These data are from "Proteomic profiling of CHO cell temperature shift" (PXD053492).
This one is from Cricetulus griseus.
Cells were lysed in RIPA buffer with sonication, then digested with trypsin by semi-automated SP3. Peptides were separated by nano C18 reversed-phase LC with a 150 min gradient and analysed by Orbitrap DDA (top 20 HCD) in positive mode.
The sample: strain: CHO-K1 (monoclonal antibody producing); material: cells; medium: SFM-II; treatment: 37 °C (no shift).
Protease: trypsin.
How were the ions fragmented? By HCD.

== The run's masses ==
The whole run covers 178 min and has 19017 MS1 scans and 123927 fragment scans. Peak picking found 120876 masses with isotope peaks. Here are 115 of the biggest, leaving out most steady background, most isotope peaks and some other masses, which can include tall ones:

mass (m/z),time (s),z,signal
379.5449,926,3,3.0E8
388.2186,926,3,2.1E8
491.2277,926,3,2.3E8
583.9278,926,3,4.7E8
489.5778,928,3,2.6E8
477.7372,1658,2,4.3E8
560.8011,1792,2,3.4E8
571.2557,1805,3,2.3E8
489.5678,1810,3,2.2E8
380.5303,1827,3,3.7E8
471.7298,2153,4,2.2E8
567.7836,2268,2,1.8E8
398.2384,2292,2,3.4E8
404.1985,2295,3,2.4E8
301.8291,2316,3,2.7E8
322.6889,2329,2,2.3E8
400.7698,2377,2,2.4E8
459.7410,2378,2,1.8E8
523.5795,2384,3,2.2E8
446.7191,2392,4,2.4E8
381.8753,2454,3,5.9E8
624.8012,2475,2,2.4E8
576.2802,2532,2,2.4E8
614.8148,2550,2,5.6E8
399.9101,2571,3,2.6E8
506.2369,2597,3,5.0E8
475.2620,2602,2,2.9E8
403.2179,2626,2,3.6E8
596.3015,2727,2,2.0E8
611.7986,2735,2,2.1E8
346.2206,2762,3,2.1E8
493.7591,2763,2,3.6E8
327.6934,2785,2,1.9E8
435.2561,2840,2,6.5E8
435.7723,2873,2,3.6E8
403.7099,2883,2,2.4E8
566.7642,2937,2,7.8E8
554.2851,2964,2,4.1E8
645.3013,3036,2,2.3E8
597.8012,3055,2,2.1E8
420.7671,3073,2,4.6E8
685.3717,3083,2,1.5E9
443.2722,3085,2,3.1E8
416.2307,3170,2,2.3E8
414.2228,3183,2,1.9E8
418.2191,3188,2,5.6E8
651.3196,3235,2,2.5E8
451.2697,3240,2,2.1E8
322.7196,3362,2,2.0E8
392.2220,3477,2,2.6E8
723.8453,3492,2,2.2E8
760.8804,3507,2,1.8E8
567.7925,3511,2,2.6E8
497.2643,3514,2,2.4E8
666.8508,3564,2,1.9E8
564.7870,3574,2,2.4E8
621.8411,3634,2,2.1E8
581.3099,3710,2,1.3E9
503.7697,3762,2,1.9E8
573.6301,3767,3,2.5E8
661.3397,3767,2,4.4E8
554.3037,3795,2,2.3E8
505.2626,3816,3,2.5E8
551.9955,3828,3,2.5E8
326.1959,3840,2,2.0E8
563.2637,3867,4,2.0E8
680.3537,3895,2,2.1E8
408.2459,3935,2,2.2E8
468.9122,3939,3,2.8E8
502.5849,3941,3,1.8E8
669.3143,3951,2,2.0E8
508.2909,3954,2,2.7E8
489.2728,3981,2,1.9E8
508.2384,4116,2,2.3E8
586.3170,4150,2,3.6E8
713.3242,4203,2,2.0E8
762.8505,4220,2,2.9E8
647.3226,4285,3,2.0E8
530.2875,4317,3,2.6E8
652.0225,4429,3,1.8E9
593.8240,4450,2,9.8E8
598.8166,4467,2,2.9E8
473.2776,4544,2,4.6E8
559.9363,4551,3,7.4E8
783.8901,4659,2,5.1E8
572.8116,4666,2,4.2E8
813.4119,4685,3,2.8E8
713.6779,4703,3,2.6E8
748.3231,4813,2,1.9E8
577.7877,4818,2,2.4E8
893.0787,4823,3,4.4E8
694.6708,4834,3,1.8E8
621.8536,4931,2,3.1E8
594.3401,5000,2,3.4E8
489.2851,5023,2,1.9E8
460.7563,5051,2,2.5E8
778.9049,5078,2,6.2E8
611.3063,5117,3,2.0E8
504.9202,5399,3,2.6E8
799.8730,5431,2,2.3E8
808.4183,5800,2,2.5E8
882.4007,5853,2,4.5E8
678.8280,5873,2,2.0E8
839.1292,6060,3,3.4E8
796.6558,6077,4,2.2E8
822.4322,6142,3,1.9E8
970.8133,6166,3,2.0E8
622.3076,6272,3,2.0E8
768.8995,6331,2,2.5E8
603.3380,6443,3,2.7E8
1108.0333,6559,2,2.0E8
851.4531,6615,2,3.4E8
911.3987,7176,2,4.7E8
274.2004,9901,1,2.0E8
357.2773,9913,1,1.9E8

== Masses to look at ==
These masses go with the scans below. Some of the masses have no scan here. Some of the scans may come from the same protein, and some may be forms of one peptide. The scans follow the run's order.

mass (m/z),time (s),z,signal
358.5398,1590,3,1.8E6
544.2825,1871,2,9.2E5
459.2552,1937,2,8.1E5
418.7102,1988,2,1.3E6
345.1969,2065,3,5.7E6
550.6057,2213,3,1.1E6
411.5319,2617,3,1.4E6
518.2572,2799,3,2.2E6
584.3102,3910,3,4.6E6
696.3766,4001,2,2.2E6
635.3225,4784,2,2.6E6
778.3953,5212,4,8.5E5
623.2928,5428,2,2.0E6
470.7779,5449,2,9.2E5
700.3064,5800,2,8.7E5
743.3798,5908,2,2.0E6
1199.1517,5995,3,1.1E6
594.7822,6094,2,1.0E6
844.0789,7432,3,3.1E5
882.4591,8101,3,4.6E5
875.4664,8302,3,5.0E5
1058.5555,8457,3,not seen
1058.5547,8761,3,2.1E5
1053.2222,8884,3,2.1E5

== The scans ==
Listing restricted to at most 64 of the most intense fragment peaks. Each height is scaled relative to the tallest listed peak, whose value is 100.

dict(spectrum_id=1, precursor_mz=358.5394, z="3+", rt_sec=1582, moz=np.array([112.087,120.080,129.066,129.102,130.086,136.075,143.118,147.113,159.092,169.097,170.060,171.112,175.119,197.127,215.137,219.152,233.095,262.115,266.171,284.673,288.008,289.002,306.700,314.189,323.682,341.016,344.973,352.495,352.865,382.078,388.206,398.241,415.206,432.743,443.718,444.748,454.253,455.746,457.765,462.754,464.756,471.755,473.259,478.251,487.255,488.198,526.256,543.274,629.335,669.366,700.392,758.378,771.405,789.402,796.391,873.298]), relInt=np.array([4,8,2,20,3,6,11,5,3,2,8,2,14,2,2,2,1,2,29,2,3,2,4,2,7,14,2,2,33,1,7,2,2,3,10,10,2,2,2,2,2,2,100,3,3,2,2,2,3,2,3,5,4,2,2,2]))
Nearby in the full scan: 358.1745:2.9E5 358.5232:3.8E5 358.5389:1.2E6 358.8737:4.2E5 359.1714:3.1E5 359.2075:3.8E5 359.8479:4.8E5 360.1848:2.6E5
Top candidate: KGIEDSLRR (confidence 99%)
Source protein: Hydroxyacyl-coenzyme A dehydrogenase, mitochondrial (Hadh, A0A9J7F9H9)
Explained peaks: 112.087: immonium R-NH3, 143.118: internal-GI-CO, 169.097: b_2-NH3, 171.112: internal-GI, 175.119: y_1, 266.171: y_4^2+, 323.682: y_5^2+, 352.865: parent-NH3^3+, 388.206: y_6^2+, 444.748: y_7^2+, 473.259: y_8^2+, 543.274: b_5, 629.335: y_5-NH3, 758.378: y_6-NH3

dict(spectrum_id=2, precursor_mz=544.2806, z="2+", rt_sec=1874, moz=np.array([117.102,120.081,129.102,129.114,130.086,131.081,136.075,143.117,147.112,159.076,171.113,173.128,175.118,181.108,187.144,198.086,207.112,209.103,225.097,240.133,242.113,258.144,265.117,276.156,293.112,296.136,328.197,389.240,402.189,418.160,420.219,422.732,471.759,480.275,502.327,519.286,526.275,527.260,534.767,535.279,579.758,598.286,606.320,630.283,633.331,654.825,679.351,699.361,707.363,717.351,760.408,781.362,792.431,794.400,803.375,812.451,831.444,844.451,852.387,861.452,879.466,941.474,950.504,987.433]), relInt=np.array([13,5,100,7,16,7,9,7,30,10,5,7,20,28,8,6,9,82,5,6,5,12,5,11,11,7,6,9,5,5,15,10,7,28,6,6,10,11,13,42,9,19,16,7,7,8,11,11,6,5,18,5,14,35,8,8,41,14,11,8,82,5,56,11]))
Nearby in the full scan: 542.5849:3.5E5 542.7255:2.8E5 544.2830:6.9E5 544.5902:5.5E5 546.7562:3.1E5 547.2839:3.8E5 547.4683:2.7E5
Top candidate: HASLQTFQR (confidence 90%)
Source protein: Gem-associated protein 5 (Gemin5, A0A9J7GHQ5)
Explained peaks: 120.081: immonium F, 129.114: immonium R, 175.118: y_1, 181.108: a_2, 209.103: b_2, 296.136: b_3, 535.279: parent-H2O^2+, 679.351: y_5, 792.431: y_6, 861.452: y_7-H2O, 879.466: y_7, 950.504: y_8

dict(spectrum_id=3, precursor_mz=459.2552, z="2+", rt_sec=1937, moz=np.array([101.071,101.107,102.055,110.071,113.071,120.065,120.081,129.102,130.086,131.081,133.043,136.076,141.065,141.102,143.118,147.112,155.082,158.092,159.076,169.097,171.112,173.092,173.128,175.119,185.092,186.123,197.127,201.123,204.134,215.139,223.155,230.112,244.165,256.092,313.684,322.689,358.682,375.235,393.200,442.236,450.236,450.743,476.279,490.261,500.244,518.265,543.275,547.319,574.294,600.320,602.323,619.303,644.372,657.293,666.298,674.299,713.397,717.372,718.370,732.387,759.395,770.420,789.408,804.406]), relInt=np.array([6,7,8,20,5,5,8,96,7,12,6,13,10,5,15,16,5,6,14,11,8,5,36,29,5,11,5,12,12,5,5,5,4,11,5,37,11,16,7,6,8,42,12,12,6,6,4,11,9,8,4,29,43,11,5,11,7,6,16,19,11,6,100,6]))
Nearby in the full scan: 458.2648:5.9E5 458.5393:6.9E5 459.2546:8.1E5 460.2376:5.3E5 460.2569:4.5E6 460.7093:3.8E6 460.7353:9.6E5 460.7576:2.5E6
Top candidate: KGIEDSLR (confidence 99%)
Source protein: Hydroxyacyl-coenzyme A dehydrogenase, mitochondrial (Hadh, A0A9J7F9H9)
Explained peaks: 101.107: a_1, 102.055: immonium E, 158.092: y_1-NH3, 169.097: b_2-NH3, 175.119: y_1, 186.123: b_2, 375.235: y_3, 450.743: parent-NH3^2+, 490.261: y_4, 543.275: b_5, 619.303: y_5, 732.387: y_6, 789.408: y_7

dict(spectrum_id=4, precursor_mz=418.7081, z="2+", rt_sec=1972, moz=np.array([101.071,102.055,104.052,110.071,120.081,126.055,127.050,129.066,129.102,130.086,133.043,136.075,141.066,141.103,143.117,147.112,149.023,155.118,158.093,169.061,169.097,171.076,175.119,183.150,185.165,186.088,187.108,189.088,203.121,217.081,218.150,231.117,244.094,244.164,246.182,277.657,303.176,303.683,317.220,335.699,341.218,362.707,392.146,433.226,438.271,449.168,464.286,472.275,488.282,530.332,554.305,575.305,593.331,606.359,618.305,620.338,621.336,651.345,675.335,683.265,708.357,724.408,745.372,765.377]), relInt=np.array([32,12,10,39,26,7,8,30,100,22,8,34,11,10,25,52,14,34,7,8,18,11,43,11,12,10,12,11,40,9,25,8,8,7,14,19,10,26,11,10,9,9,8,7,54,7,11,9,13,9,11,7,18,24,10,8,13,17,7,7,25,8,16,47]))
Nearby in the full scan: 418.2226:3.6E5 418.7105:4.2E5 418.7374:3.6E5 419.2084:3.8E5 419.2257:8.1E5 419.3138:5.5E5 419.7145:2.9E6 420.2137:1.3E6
Top candidate: AGDEFVAK (confidence 99%)
Source protein: Hydroxyacyl-coenzyme A dehydrogenase, mitochondrial (Hadh, A0A9J7F9H9)
Explained peaks: 101.071: a_2, 102.055: immonium E, 120.081: immonium F, 129.066: b_2, 129.102: y_1-H2O, 130.086: y_1-NH3, 147.112: y_1, 218.150: y_2, 244.094: b_3, 317.220: y_3, 392.146: internal-DEF, 449.168: internal-GDEF, 464.286: y_4, 593.331: y_5, 708.357: y_6, 765.377: y_7

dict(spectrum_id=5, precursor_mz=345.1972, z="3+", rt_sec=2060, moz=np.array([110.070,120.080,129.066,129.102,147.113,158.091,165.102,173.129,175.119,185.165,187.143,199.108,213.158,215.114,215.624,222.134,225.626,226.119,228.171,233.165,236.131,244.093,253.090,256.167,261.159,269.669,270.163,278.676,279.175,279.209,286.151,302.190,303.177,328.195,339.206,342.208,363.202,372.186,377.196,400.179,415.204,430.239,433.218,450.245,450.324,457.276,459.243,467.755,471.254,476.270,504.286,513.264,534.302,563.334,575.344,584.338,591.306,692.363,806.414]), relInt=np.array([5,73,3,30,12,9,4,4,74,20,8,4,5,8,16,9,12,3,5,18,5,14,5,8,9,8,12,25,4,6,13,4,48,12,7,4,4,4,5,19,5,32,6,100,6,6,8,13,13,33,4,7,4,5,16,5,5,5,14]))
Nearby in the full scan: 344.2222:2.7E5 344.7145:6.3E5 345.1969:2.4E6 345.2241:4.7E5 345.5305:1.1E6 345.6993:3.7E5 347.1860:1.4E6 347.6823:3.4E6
Top candidate: VKNELFQR (confidence 99%)
Source protein: Hydroxyacyl-coenzyme A dehydrogenase, mitochondrial (Hadh, A0A9J7F9H9)
Explained peaks: 120.080: immonium F, 158.091: y_1-NH3, 175.119: y_1, 225.626: y_3^2+, 228.171: b_2, 233.165: internal-LF-CO, 236.131: b_4^2+, 244.093: internal-NE, 261.159: internal-LF, 286.151: y_2-NH3, 303.177: y_2, 342.208: b_3, 372.186: internal-KNE, 430.239: b_7^2+, 433.218: y_3-NH3, 450.245: y_3, 459.243: y_7-NH3^2+, 467.755: y_7^2+, 471.254: b_4, 563.334: y_4, 584.338: b_5, 692.363: y_5, 806.414: y_6

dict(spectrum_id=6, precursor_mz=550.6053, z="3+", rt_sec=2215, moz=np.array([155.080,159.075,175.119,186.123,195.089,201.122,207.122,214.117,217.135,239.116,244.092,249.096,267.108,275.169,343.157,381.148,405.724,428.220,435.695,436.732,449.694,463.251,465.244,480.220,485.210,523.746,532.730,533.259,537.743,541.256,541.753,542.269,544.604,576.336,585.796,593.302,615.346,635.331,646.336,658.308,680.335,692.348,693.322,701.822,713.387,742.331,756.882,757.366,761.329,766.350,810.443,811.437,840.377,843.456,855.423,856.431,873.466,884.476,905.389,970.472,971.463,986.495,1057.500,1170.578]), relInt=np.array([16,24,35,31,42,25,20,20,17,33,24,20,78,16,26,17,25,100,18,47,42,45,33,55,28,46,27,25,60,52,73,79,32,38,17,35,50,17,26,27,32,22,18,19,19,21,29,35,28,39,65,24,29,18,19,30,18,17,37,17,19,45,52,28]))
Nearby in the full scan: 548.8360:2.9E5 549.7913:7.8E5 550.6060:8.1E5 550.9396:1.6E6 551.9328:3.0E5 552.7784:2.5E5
Top candidate: HENVISC(cam)PHLGASTK (confidence 99%)
Source protein: D-3-phosphoglycerate dehydrogenase (Phgdh, G3HP75)
Explained peaks: 239.116: a_2, 249.096: b_2-H2O, 267.108: b_2, 343.157: internal-ENV, 381.148: b_3, 405.724: y_8^2+, 463.251: y_5, 480.220: b_4, 537.743: b_9^2+, 544.604: parent-H2O^3+, 576.336: y_6, 585.796: y_11^2+, 593.302: b_5, 635.331: y_12^2+, 658.308: b_12^2+, 680.335: b_6, 692.348: y_13^2+, 693.322: b_13-NH3^2+, 701.822: b_13^2+, 713.387: y_7, 756.882: y_14^2+, 810.443: y_8, 840.377: b_7, 970.472: y_9, 1057.500: y_10, 1170.578: y_11

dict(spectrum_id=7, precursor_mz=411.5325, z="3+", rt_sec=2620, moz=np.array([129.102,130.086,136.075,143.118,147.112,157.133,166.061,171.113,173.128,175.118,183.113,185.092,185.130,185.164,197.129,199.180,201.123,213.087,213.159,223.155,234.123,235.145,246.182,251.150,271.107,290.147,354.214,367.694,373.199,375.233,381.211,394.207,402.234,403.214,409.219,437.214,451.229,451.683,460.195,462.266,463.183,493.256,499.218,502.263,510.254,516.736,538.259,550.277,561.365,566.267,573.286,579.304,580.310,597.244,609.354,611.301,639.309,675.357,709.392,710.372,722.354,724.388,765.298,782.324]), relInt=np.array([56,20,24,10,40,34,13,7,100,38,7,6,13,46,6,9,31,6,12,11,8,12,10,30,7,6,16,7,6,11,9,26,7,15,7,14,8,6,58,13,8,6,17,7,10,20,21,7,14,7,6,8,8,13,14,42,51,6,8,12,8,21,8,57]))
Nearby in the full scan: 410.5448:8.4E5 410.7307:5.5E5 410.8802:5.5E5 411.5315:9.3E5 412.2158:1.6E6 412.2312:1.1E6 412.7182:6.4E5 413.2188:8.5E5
Top candidate: SLLHGQC(cam)FDR (confidence 99%)
Source protein: Carnitine O-palmitoyltransferase 1, liver isoform (Cpt1a, A0A8C2QKQ4)
Explained peaks: 173.128: a_2, 175.118: y_1, 183.113: b_2-H2O, 201.123: b_2, 290.147: y_2, 437.214: y_3, 451.683: y_7-NH3^2+, 460.195: y_7^2+, 516.736: y_8^2+, 597.244: y_4, 765.298: y_6-NH3, 782.324: y_6
Likely also present: LVTEFSK, charge 2, m/z 412.23; its peaks: 147.112: y_1, 213.159: b_2, 381.211: y_3, 510.254: y_4, 611.301: y_5, 710.372: y_6

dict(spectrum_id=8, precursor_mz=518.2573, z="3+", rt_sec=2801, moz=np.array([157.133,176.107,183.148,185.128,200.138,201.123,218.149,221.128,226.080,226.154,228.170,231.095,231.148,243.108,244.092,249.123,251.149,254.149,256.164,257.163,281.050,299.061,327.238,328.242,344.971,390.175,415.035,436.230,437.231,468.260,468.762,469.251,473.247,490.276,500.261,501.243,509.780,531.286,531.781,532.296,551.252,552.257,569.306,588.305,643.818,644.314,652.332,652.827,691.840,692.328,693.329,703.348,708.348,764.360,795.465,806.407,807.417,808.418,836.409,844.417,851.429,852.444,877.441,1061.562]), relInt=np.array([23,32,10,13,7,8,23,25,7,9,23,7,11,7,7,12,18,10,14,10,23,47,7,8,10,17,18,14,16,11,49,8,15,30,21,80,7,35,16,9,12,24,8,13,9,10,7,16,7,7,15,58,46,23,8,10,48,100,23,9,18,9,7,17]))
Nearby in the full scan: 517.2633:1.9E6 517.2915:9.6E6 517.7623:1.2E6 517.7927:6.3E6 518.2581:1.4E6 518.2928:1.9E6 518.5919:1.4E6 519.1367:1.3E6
Top candidate: FTENPKAGDEFVAK (confidence 99%)
Source protein: Hydroxyacyl-coenzyme A dehydrogenase, mitochondrial (Hadh, A0A9J7F9H9)
Explained peaks: 200.138: y_2-H2O, 201.123: y_2-NH3, 218.149: y_2, 221.128: a_2, 244.092: internal-AGD, 249.123: b_2, 531.286: y_10^2+, 588.305: y_11^2+, 643.818: y_12-H2O^2+, 644.314: y_12-NH3^2+, 652.827: y_12^2+, 703.348: y_13^2+, 708.348: y_6, 836.409: y_8, 1061.562: y_10

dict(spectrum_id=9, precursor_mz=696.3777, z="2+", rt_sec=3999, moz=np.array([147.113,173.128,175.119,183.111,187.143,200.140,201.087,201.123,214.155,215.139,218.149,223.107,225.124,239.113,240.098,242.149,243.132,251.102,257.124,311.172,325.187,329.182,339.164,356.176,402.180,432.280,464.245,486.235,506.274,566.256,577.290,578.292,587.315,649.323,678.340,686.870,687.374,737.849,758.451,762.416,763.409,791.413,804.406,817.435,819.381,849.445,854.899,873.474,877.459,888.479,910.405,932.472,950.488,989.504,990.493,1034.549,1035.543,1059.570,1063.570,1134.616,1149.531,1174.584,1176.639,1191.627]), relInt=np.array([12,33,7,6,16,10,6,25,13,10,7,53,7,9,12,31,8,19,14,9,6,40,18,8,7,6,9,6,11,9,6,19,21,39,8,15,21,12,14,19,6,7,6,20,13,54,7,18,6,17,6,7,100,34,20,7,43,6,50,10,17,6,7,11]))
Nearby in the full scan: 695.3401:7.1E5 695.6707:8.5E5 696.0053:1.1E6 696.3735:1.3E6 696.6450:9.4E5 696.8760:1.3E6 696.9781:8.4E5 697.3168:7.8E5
Top candidate: SLQITSIANSTTR (confidence 99%)
Source protein: Hydroxyacyl-coenzyme A dehydrogenase, mitochondrial (Hadh, A0A9J7F9H9)
Explained peaks: 173.128: a_2, 175.119: y_1, 183.111: b_2-H2O, 187.143: internal-IT-CO, 201.123: b_2, 214.155: internal-LQ-CO, 215.139: internal-IT, 242.149: internal-LQ, 311.172: b_3-H2O, 329.182: b_3, 464.245: y_4, 578.292: y_5, 587.315: y_11-H2O^2+, 649.323: y_6, 687.374: parent-H2O^2+, 762.416: y_7, 849.445: y_8, 932.472: y_9-H2O, 950.488: y_9, 1063.570: y_10, 1174.584: y_11-NH3, 1191.627: y_11

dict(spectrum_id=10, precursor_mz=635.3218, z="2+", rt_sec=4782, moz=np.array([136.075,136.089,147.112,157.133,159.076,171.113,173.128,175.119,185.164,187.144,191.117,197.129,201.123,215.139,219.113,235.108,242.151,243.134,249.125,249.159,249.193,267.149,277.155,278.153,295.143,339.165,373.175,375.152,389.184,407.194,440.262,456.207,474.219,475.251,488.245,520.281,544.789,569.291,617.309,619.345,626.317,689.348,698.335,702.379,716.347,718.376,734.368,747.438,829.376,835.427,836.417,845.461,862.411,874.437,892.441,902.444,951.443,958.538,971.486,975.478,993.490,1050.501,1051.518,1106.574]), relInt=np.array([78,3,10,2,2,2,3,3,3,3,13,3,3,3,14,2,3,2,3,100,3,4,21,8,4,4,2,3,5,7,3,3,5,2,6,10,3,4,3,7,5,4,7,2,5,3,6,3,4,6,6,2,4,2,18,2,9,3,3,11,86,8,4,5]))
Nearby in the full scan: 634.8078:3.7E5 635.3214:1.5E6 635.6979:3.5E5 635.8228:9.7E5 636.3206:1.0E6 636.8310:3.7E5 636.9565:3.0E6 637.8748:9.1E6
Top candidate: YITGTDVLEMK (confidence 99%)
Source protein: Transmembrane emp24 domain-containing protein 5 (Tmed5, G3HED4)
Explained peaks: 136.075: immonium Y, 147.112: y_1, 159.076: internal-TG, 187.144: internal-IT-CO, 197.129: internal-IT-H2O, 215.139: internal-IT, 243.134: internal-LE, 249.159: a_2, 277.155: b_2, 278.153: y_2, 375.152: internal-TGTD, 389.184: y_3-H2O, 407.194: y_3, 488.245: y_9-H2O^2+, 520.281: y_4, 544.789: y_10-H2O^2+, 619.345: y_5, 626.317: parent-H2O^2+, 734.368: y_6, 835.427: y_7, 874.437: y_8-H2O, 892.441: y_8, 975.478: y_9-H2O, 993.490: y_9, 1106.574: y_10

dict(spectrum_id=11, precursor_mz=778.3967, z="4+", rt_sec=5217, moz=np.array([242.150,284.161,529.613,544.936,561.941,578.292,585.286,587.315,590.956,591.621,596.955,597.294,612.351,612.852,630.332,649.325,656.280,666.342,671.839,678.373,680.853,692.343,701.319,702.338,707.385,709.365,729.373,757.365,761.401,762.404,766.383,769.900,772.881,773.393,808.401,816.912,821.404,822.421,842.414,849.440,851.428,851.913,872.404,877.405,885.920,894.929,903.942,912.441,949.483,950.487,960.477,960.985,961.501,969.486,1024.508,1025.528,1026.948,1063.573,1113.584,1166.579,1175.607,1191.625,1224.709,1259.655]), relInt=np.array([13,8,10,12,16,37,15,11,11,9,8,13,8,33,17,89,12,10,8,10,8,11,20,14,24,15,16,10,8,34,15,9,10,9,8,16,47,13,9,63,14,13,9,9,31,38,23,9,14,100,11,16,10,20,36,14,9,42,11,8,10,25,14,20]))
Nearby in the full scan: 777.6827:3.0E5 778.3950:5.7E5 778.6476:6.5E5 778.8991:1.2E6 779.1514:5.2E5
Relative to scan 9, the neutral mass is about 1718.82 Da heavier. Shared peaks include that scan's y_5, y_6, y_7, y_8, y_9, y_10 and y_11.
Top candidate: LDKFAAEHTVFASNTSSLQITSIANSTTR (confidence 99%)
Source protein: Hydroxyacyl-coenzyme A dehydrogenase, mitochondrial (Hadh, A0A9J7F9H9)
Explained peaks: 242.150: internal-LQ, 544.936: b_15^3+, 578.292: y_5, 587.315: y_11-H2O^2+, 630.332: b_11^2+, 649.325: y_6, 709.365: b_13^2+, 757.365: b_14-H2O^2+, 762.404: y_7, 766.383: b_14^2+, 808.401: b_15-NH3^2+, 816.912: b_15^2+, 822.421: y_23^3+, 849.440: y_8, 851.428: b_16-H2O^2+, 851.913: b_16-NH3^2+, 894.929: b_17-H2O^2+, 903.942: b_17^2+, 912.441: b_8, 950.487: y_9, 960.477: b_18^2+, 960.985: b_18^2+ isotope, 961.501: y_27^3+, 1024.508: b_19^2+, 1063.573: y_10, 1166.579: b_22-NH3^2+, 1191.625: y_11, 1259.655: b_11

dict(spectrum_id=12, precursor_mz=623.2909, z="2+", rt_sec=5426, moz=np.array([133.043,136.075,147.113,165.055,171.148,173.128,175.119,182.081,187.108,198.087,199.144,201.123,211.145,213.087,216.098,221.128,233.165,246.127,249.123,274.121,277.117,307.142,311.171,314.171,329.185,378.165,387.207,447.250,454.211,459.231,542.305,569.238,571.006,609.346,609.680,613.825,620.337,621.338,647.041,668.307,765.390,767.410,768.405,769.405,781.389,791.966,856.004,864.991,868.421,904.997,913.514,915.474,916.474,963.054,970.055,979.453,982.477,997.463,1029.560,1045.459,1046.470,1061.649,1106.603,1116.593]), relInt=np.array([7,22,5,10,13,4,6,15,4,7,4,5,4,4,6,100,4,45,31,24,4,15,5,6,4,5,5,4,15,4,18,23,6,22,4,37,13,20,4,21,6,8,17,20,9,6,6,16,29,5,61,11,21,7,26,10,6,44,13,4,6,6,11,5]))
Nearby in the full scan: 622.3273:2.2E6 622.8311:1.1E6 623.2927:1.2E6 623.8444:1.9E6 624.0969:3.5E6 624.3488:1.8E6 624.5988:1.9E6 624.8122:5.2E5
Top candidate: TFESLVDFC(cam)K (confidence 99%)
Source protein: Hydroxyacyl-coenzyme A dehydrogenase, mitochondrial (Hadh, A0A9J7F9H9)
Explained peaks: 133.043: immonium C(cam), 147.113: y_1, 221.128: a_2, 249.123: b_2, 307.142: y_2, 378.165: b_3, 454.211: y_3, 569.238: y_4, 668.307: y_5, 781.389: y_6, 868.421: y_7, 979.453: y_8-H2O, 997.463: y_8

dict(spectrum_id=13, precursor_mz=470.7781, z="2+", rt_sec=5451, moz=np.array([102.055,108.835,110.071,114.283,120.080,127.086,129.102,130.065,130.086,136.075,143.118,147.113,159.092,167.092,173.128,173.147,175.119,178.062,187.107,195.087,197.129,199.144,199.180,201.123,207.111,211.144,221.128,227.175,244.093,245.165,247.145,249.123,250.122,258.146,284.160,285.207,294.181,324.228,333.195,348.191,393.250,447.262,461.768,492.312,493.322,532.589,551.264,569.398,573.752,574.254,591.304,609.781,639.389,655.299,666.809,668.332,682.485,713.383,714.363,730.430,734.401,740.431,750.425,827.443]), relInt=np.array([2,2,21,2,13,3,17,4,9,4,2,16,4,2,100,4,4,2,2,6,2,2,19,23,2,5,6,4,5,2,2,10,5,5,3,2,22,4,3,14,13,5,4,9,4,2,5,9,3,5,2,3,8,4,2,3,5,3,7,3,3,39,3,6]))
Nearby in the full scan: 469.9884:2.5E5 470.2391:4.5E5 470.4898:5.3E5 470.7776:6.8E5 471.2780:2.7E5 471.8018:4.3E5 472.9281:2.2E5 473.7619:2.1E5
Top candidate: SLTFVVFK (confidence 99%)
Source protein: Carnitine O-palmitoyltransferase 1, liver isoform (Cpt1a, A0A8C2QKQ4)
Explained peaks: 120.080: immonium F, 129.102: y_1-H2O, 130.086: y_1-NH3, 147.113: y_1, 173.128: a_2, 199.144: internal-VV, 201.123: b_2, 221.128: internal-TF-CO, 247.145: internal-FV, 249.123: internal-TF, 284.160: b_3-H2O, 294.181: y_2, 348.191: internal-TFV, 393.250: y_3, 447.262: internal-TFVV, 461.768: parent-H2O^2+, 492.312: y_4, 639.389: y_5, 740.431: y_6

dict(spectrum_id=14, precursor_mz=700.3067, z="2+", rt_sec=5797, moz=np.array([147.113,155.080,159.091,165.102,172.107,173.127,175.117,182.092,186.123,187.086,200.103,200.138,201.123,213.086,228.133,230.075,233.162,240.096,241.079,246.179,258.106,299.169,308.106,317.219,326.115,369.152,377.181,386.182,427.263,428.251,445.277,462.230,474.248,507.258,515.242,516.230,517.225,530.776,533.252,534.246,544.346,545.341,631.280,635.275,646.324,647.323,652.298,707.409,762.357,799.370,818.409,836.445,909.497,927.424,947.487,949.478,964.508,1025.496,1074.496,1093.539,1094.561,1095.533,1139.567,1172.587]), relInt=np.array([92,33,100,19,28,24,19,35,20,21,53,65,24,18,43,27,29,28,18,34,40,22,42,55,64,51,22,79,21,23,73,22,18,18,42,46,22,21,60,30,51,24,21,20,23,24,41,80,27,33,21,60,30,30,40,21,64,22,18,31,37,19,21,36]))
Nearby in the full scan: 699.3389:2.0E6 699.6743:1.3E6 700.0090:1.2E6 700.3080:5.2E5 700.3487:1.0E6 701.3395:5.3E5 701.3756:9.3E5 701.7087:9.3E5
Top candidate: QHVSEAFQFC(cam)F (confidence 90%)
Source protein: D-3-phosphoglycerate dehydrogenase (Phgdh, G3HP75)
Explained peaks: 308.106: y_2-H2O, 326.115: y_2, 635.275: b_6-NH3, 652.298: b_6, 799.370: b_7, 927.424: b_8, 1074.496: b_9
Likely also present: QAWFIDNQEQEYVQAVK, charge 3, m/z 699.34; its peaks: 147.113: y_1, 200.103: b_2, 246.179: y_2, 317.219: y_3, 386.182: b_3, 445.277: y_4, 544.346: y_5, 707.409: y_6, 836.445: y_7, 964.508: y_8, 1093.539: y_9

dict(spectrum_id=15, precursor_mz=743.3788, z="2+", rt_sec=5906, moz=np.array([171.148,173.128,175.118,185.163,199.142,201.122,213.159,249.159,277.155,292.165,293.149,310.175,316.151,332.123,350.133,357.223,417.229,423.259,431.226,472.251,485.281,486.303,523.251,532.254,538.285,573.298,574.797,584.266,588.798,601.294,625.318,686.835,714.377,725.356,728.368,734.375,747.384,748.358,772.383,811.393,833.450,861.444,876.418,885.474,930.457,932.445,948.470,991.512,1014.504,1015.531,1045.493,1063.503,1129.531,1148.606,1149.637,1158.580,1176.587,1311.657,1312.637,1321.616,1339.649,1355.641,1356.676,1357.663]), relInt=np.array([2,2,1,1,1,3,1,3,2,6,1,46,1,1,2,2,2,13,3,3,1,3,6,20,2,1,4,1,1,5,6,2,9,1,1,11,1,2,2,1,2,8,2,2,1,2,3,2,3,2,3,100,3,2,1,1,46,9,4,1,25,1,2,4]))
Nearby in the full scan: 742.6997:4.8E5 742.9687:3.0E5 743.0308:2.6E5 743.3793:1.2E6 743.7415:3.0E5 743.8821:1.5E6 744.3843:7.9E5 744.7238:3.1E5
Top candidate: ISRDELFSDIYK (confidence 99%)
Source protein: Translationally-controlled tumor protein (Tpt1, A0A8C2MTK2)
Explained peaks: 173.128: a_2, 201.122: b_2, 249.159: internal-IY-CO, 277.155: internal-IY, 292.165: y_2-H2O, 293.149: y_2-NH3, 310.175: y_2, 316.151: internal-SDI, 332.123: internal-FSD-H2O, 350.133: internal-FSD, 357.223: b_3, 423.259: y_3, 431.226: b_7^2+, 472.251: b_4, 523.251: b_9-H2O^2+, 532.254: b_9^2+, 538.285: y_4, 573.298: a_5, 584.266: b_5-NH3, 588.798: b_10^2+, 601.294: b_5, 625.318: y_5, 686.835: y_11^2+, 714.377: b_6, 734.375: parent-H2O^2+, 772.383: y_6, 833.450: a_7, 861.444: b_7, 885.474: y_7, 930.457: b_8-H2O, 948.470: b_8, 1014.504: y_8, 1045.493: b_9-H2O, 1063.503: b_9, 1129.531: y_9, 1158.580: b_10-H2O, 1176.587: b_10, 1311.657: a_11, 1339.649: b_11, 1355.641: y_11-NH3

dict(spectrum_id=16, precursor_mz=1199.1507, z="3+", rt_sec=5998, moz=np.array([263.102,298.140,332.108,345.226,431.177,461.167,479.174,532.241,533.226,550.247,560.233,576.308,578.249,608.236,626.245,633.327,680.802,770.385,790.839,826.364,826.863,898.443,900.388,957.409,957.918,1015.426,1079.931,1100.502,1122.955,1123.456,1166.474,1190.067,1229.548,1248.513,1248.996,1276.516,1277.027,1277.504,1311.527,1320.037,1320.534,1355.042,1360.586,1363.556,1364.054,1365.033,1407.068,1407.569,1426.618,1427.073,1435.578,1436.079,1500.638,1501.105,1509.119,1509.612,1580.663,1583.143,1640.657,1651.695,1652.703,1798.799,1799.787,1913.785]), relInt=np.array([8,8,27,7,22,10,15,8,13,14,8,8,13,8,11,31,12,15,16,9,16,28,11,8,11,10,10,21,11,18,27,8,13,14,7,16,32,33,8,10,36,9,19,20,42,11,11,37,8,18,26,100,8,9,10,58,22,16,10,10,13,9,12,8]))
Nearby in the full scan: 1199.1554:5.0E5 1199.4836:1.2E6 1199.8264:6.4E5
Top candidate: no reliable match

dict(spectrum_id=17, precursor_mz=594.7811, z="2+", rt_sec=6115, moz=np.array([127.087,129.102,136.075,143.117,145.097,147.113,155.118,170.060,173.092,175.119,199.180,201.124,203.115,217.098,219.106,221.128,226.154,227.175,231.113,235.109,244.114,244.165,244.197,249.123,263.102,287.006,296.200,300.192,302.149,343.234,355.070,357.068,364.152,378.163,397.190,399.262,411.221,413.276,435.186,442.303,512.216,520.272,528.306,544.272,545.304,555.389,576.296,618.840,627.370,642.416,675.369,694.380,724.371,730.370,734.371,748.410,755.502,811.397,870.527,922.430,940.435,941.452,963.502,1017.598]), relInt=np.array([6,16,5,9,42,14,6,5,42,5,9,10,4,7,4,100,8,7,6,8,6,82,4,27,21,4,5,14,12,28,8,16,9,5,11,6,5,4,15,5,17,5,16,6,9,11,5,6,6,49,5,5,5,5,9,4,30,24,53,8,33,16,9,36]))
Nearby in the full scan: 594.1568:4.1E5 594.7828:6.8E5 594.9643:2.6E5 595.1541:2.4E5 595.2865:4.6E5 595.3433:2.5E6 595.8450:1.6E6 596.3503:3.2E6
Relative to scan 12, the neutral mass is about 57.02 Da lighter. Recurring here: that scan's b_2, b_3 and y_1. Shifted by that mass: scan 12's y_3 to 397.190, y_4 to 512.216, y_6 to 724.371, y_7 to 811.397, y_8 to 940.435.
Top candidate: TFESLVDFCK (confidence 99%)
Source protein: Hydroxyacyl-coenzyme A dehydrogenase, mitochondrial (Hadh, A0A9J7F9H9)
Explained peaks: 129.102: y_1-H2O, 147.113: y_1, 221.128: a_2, 231.113: b_2-H2O, 249.123: b_2, 300.192: internal-SLV, 364.152: internal-FES, 378.163: b_3, 397.190: y_3, 512.216: y_4, 724.371: y_6, 811.397: y_7, 922.430: y_8-H2O, 940.435: y_8

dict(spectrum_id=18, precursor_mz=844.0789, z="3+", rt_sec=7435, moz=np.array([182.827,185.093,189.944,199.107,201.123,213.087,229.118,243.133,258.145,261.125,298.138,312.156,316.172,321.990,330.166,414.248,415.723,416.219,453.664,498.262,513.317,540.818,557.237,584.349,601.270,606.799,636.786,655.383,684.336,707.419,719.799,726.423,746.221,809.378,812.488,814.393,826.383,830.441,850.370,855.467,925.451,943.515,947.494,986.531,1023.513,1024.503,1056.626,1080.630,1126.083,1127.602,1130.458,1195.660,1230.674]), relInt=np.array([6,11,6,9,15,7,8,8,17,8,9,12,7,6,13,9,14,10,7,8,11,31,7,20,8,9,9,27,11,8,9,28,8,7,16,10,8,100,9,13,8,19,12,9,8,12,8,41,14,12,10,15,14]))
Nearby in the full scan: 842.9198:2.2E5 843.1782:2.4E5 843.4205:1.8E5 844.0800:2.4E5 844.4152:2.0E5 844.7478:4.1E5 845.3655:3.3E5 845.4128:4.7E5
Top candidate: ASDGETWHVM(ox)GLSSLLPSLEAWK (confidence 60%); or something else (confidence 40%)
Source protein: D-3-phosphoglycerate dehydrogenase (Phgdh, G3HP75), if the peptide is right
Explained peaks: 258.145: internal-GLS, 312.156: internal-SLE-H2O, 330.166: internal-SLE, 415.723: y_7^2+, 684.336: internal-PSLEAW, 830.441: y_7, 1130.458: b_10, 1230.674: y_11

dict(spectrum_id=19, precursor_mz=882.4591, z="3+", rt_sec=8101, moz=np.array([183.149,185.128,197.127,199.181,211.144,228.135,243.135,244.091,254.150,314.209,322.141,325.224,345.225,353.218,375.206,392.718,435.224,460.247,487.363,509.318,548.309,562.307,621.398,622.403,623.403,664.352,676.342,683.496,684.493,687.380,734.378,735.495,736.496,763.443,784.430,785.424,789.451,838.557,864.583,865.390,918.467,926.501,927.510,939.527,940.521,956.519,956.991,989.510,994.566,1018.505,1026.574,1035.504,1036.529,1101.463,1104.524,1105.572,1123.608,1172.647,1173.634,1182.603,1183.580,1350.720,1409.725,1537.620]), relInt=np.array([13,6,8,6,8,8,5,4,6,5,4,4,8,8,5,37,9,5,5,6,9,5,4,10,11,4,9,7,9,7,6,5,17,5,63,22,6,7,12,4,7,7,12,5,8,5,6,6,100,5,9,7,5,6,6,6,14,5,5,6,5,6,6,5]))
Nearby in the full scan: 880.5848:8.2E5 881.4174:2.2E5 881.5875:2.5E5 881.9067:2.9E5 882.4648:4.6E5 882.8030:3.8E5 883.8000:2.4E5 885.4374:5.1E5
Top candidate: LASVYEAPGFFLNLEPIPGAVDAVR (confidence 90%)
Source protein: 5',3'-nucleotidase, cytosolic (A0A8C2N5T6)
Explained peaks: 183.149: internal-PI-CO, 185.128: b_2, 211.144: internal-PI, 228.135: internal-LN, 243.135: internal-LE, 254.150: b_3-H2O, 345.225: y_3, 353.218: b_4-H2O, 392.718: y_8^2+, 460.247: y_4, 562.307: y_11^2+, 676.342: internal-PGFFLN, 687.380: y_7, 734.378: b_7, 784.430: y_8, 956.519: y_18^2+, 994.566: y_10, 1035.504: b_10, 1123.608: y_11, 1350.720: y_13, 1409.725: b_13

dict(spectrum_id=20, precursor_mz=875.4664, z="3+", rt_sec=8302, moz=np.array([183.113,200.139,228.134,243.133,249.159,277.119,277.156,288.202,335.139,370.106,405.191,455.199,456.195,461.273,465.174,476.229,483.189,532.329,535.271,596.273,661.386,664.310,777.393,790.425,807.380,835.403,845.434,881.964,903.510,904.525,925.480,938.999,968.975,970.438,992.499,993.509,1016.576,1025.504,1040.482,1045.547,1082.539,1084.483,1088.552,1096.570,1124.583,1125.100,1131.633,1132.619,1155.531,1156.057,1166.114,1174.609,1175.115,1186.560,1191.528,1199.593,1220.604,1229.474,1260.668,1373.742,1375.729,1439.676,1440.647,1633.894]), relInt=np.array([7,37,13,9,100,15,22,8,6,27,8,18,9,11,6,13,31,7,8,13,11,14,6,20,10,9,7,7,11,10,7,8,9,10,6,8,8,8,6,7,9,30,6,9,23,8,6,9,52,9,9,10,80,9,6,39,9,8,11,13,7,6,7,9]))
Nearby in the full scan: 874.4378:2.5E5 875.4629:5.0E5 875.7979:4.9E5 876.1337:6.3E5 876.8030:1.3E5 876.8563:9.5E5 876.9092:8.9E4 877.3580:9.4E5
Top candidate: YITGTDVLEMKLEDILESINSIK (confidence 90%)
Source protein: Transmembrane emp24 domain-containing protein 5 (Tmed5, G3HED4)
Explained peaks: 249.159: a_2, 277.156: b_2, 461.273: y_4, 661.386: y_6, 790.425: y_7, 845.434: b_8-H2O, 903.510: y_8, 992.499: b_9, 1082.539: b_19^2+, 1131.633: y_10, 1166.114: y_21-NH3^2+, 1174.609: y_21^2+, 1260.668: y_11, 1373.742: y_12

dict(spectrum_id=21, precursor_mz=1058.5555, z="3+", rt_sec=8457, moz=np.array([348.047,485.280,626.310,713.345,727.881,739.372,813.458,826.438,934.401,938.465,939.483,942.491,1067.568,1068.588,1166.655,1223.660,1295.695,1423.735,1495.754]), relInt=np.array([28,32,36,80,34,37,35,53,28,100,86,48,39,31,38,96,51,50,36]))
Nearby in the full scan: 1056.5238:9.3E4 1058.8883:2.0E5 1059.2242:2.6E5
Top candidate: AQPSNPVMLPTM(ox)IGLLAEAGVQLLSYQTSK (confidence 85%); or AQPSNPVM(ox)LPTMIGLLAEAGVQLLSYQTSK (confidence 5%)
The site of the modification is ambiguous.
Source protein: D-3-phosphoglycerate dehydrogenase (Phgdh, G3HP75)
Explained peaks, assuming the first: 626.310: y_5, 713.345: y_6, 739.372: y_14-NH3^2+, 826.438: y_7, 938.465: b_9, 1067.568: y_9, 1223.660: y_11, 1423.735: y_13

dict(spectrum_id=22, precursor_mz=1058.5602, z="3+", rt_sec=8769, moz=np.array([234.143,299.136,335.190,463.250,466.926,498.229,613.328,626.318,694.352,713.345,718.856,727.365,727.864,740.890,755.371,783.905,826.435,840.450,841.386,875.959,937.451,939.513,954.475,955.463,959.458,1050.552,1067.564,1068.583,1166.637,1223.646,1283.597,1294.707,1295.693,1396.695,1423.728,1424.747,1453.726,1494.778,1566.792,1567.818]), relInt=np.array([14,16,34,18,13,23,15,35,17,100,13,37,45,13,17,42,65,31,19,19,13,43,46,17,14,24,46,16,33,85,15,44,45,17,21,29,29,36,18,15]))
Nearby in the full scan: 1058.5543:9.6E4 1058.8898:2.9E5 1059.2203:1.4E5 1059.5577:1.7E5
The same precursor as scan 21, but 5 min later. A modification may sit on another residue here, which would move the fragments between the two sites. Shared peaks include scan 21's y_5, y_6, y_7, y_9, y_11 and y_13.
Top candidate: AQPSNPVM(ox)LPTMIGLLAEAGVQLLSYQTSK (confidence 99%)
Source protein: D-3-phosphoglycerate dehydrogenase (Phgdh, G3HP75)
Explained peaks: 234.143: y_2, 299.136: internal-PSN, 335.190: y_3, 463.250: y_4, 498.229: b_5, 626.318: y_5, 694.352: b_7, 713.345: y_6, 826.435: y_7, 841.386: b_8, 937.451: b_9-NH3, 939.513: y_8, 954.475: b_9, 1050.552: y_9-NH3, 1067.564: y_9, 1166.637: y_10, 1223.646: y_11, 1283.597: b_12, 1294.707: y_12, 1396.695: b_13, 1423.728: y_13, 1453.726: b_14, 1494.778: y_14, 1566.792: b_15

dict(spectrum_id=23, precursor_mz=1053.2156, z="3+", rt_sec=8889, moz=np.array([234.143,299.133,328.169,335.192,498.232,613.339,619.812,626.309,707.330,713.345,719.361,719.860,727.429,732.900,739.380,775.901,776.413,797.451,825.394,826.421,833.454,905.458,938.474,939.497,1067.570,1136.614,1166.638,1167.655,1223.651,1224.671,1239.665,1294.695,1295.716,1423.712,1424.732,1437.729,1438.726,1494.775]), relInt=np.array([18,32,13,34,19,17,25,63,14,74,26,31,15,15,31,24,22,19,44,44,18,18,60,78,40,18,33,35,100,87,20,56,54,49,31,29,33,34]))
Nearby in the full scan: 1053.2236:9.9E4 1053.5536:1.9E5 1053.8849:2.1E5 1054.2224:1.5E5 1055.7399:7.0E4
Relative to scan 21, the neutral mass is about 16.02 Da lighter. The peaks in common include that scan's b_9, y_5, y_6, y_7, y_9 and y_11.
Top candidate: AQPSNPVMLPTMIGLLAEAGVQLLSYQTSK (confidence 90%)
Source protein: D-3-phosphoglycerate dehydrogenase (Phgdh, G3HP75)
Explained peaks: 234.143: y_2, 299.133: internal-PSN, 328.169: internal-PVM, 335.192: y_3, 498.232: b_5, 613.339: internal-PTMIGL, 626.309: y_5, 713.345: y_6, 739.380: y_14-NH3^2+, 825.394: b_8, 826.421: y_7, 938.474: b_9, 939.497: y_8, 1067.570: y_9, 1166.638: y_10, 1223.651: y_11, 1294.695: y_12, 1437.729: b_14, 1438.726: b_14 isotope, 1494.775: y_14

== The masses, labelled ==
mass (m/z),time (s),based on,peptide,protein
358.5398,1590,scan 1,KGIEDSLRR,Hadh
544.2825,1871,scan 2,HASLQTFQR,Gemin5
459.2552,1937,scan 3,KGIEDSLR,Hadh
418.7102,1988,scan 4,AGDEFVAK,Hadh
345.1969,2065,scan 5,VKNELFQR,Hadh
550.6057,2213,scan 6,HENVISC(cam)PHLGASTK,Phgdh
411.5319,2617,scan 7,SLLHGQC(cam)FDR,Cpt1a
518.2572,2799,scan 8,FTENPKAGDEFVAK,Hadh
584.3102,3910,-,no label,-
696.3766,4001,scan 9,SLQITSIANSTTR,Hadh
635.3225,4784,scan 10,YITGTDVLEMK,Tmed5
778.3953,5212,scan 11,LDKFAAEHTVFASNTSSLQITSIANSTTR,Hadh
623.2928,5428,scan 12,TFESLVDFC(cam)K,Hadh
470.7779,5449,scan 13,SLTFVVFK,Cpt1a
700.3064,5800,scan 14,QHVSEAFQFC(cam)F,Phgdh
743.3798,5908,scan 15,ISRDELFSDIYK,Tpt1
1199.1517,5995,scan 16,no label,-
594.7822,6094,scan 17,TFESLVDFCK,Hadh
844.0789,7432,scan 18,ASDGETWHVM(ox)GLSSLLPSLEAWK (uncertain),"Phgdh, if the peptide is right"
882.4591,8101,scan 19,LASVYEAPGFFLNLEPIPGAVDAVR,"5',3'-nucleotidase, cytosolic (A0A8C2N5T6)"
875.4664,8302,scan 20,YITGTDVLEMKLEDILESINSIK,Tmed5
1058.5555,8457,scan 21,AQPSNPVMLPTM(ox)IGLLAEAGVQLLSYQTSK (site uncertain),Phgdh
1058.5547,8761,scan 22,AQPSNPVM(ox)LPTMIGLLAEAGVQLLSYQTSK,Phgdh
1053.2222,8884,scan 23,AQPSNPVMLPTMIGLLAEAGVQLLSYQTSK,Phgdh

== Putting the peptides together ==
- Scans 1, 3, 4, 5, 8, 9, 11, 12 and 17: 8 peptides of Hydroxyacyl-coenzyme A dehydrogenase, mitochondrial (Hadh, A0A9J7F9H9). These scans cover residues 68-76, 82-95, 126-162 and 193-202 of its 314 residues.
- Scans 6, 14, 21, 22 and 23: 3 peptides of D-3-phosphoglycerate dehydrogenase (Phgdh, G3HP75). These scans cover residues 275-289, 470-499 and 523-533 of its 533 residues. Scan 18 may belong here too.
- Scans 7 and 13: 2 peptides of Carnitine O-palmitoyltransferase 1, liver isoform (Cpt1a, A0A8C2QKQ4). These scans cover residues 442-451 and 456-463 of its 773 residues.
- Scans 10 and 20: 2 peptides of Transmembrane emp24 domain-containing protein 5 (Tmed5, G3HED4). These scans cover residues 143-165 of its 230 residues.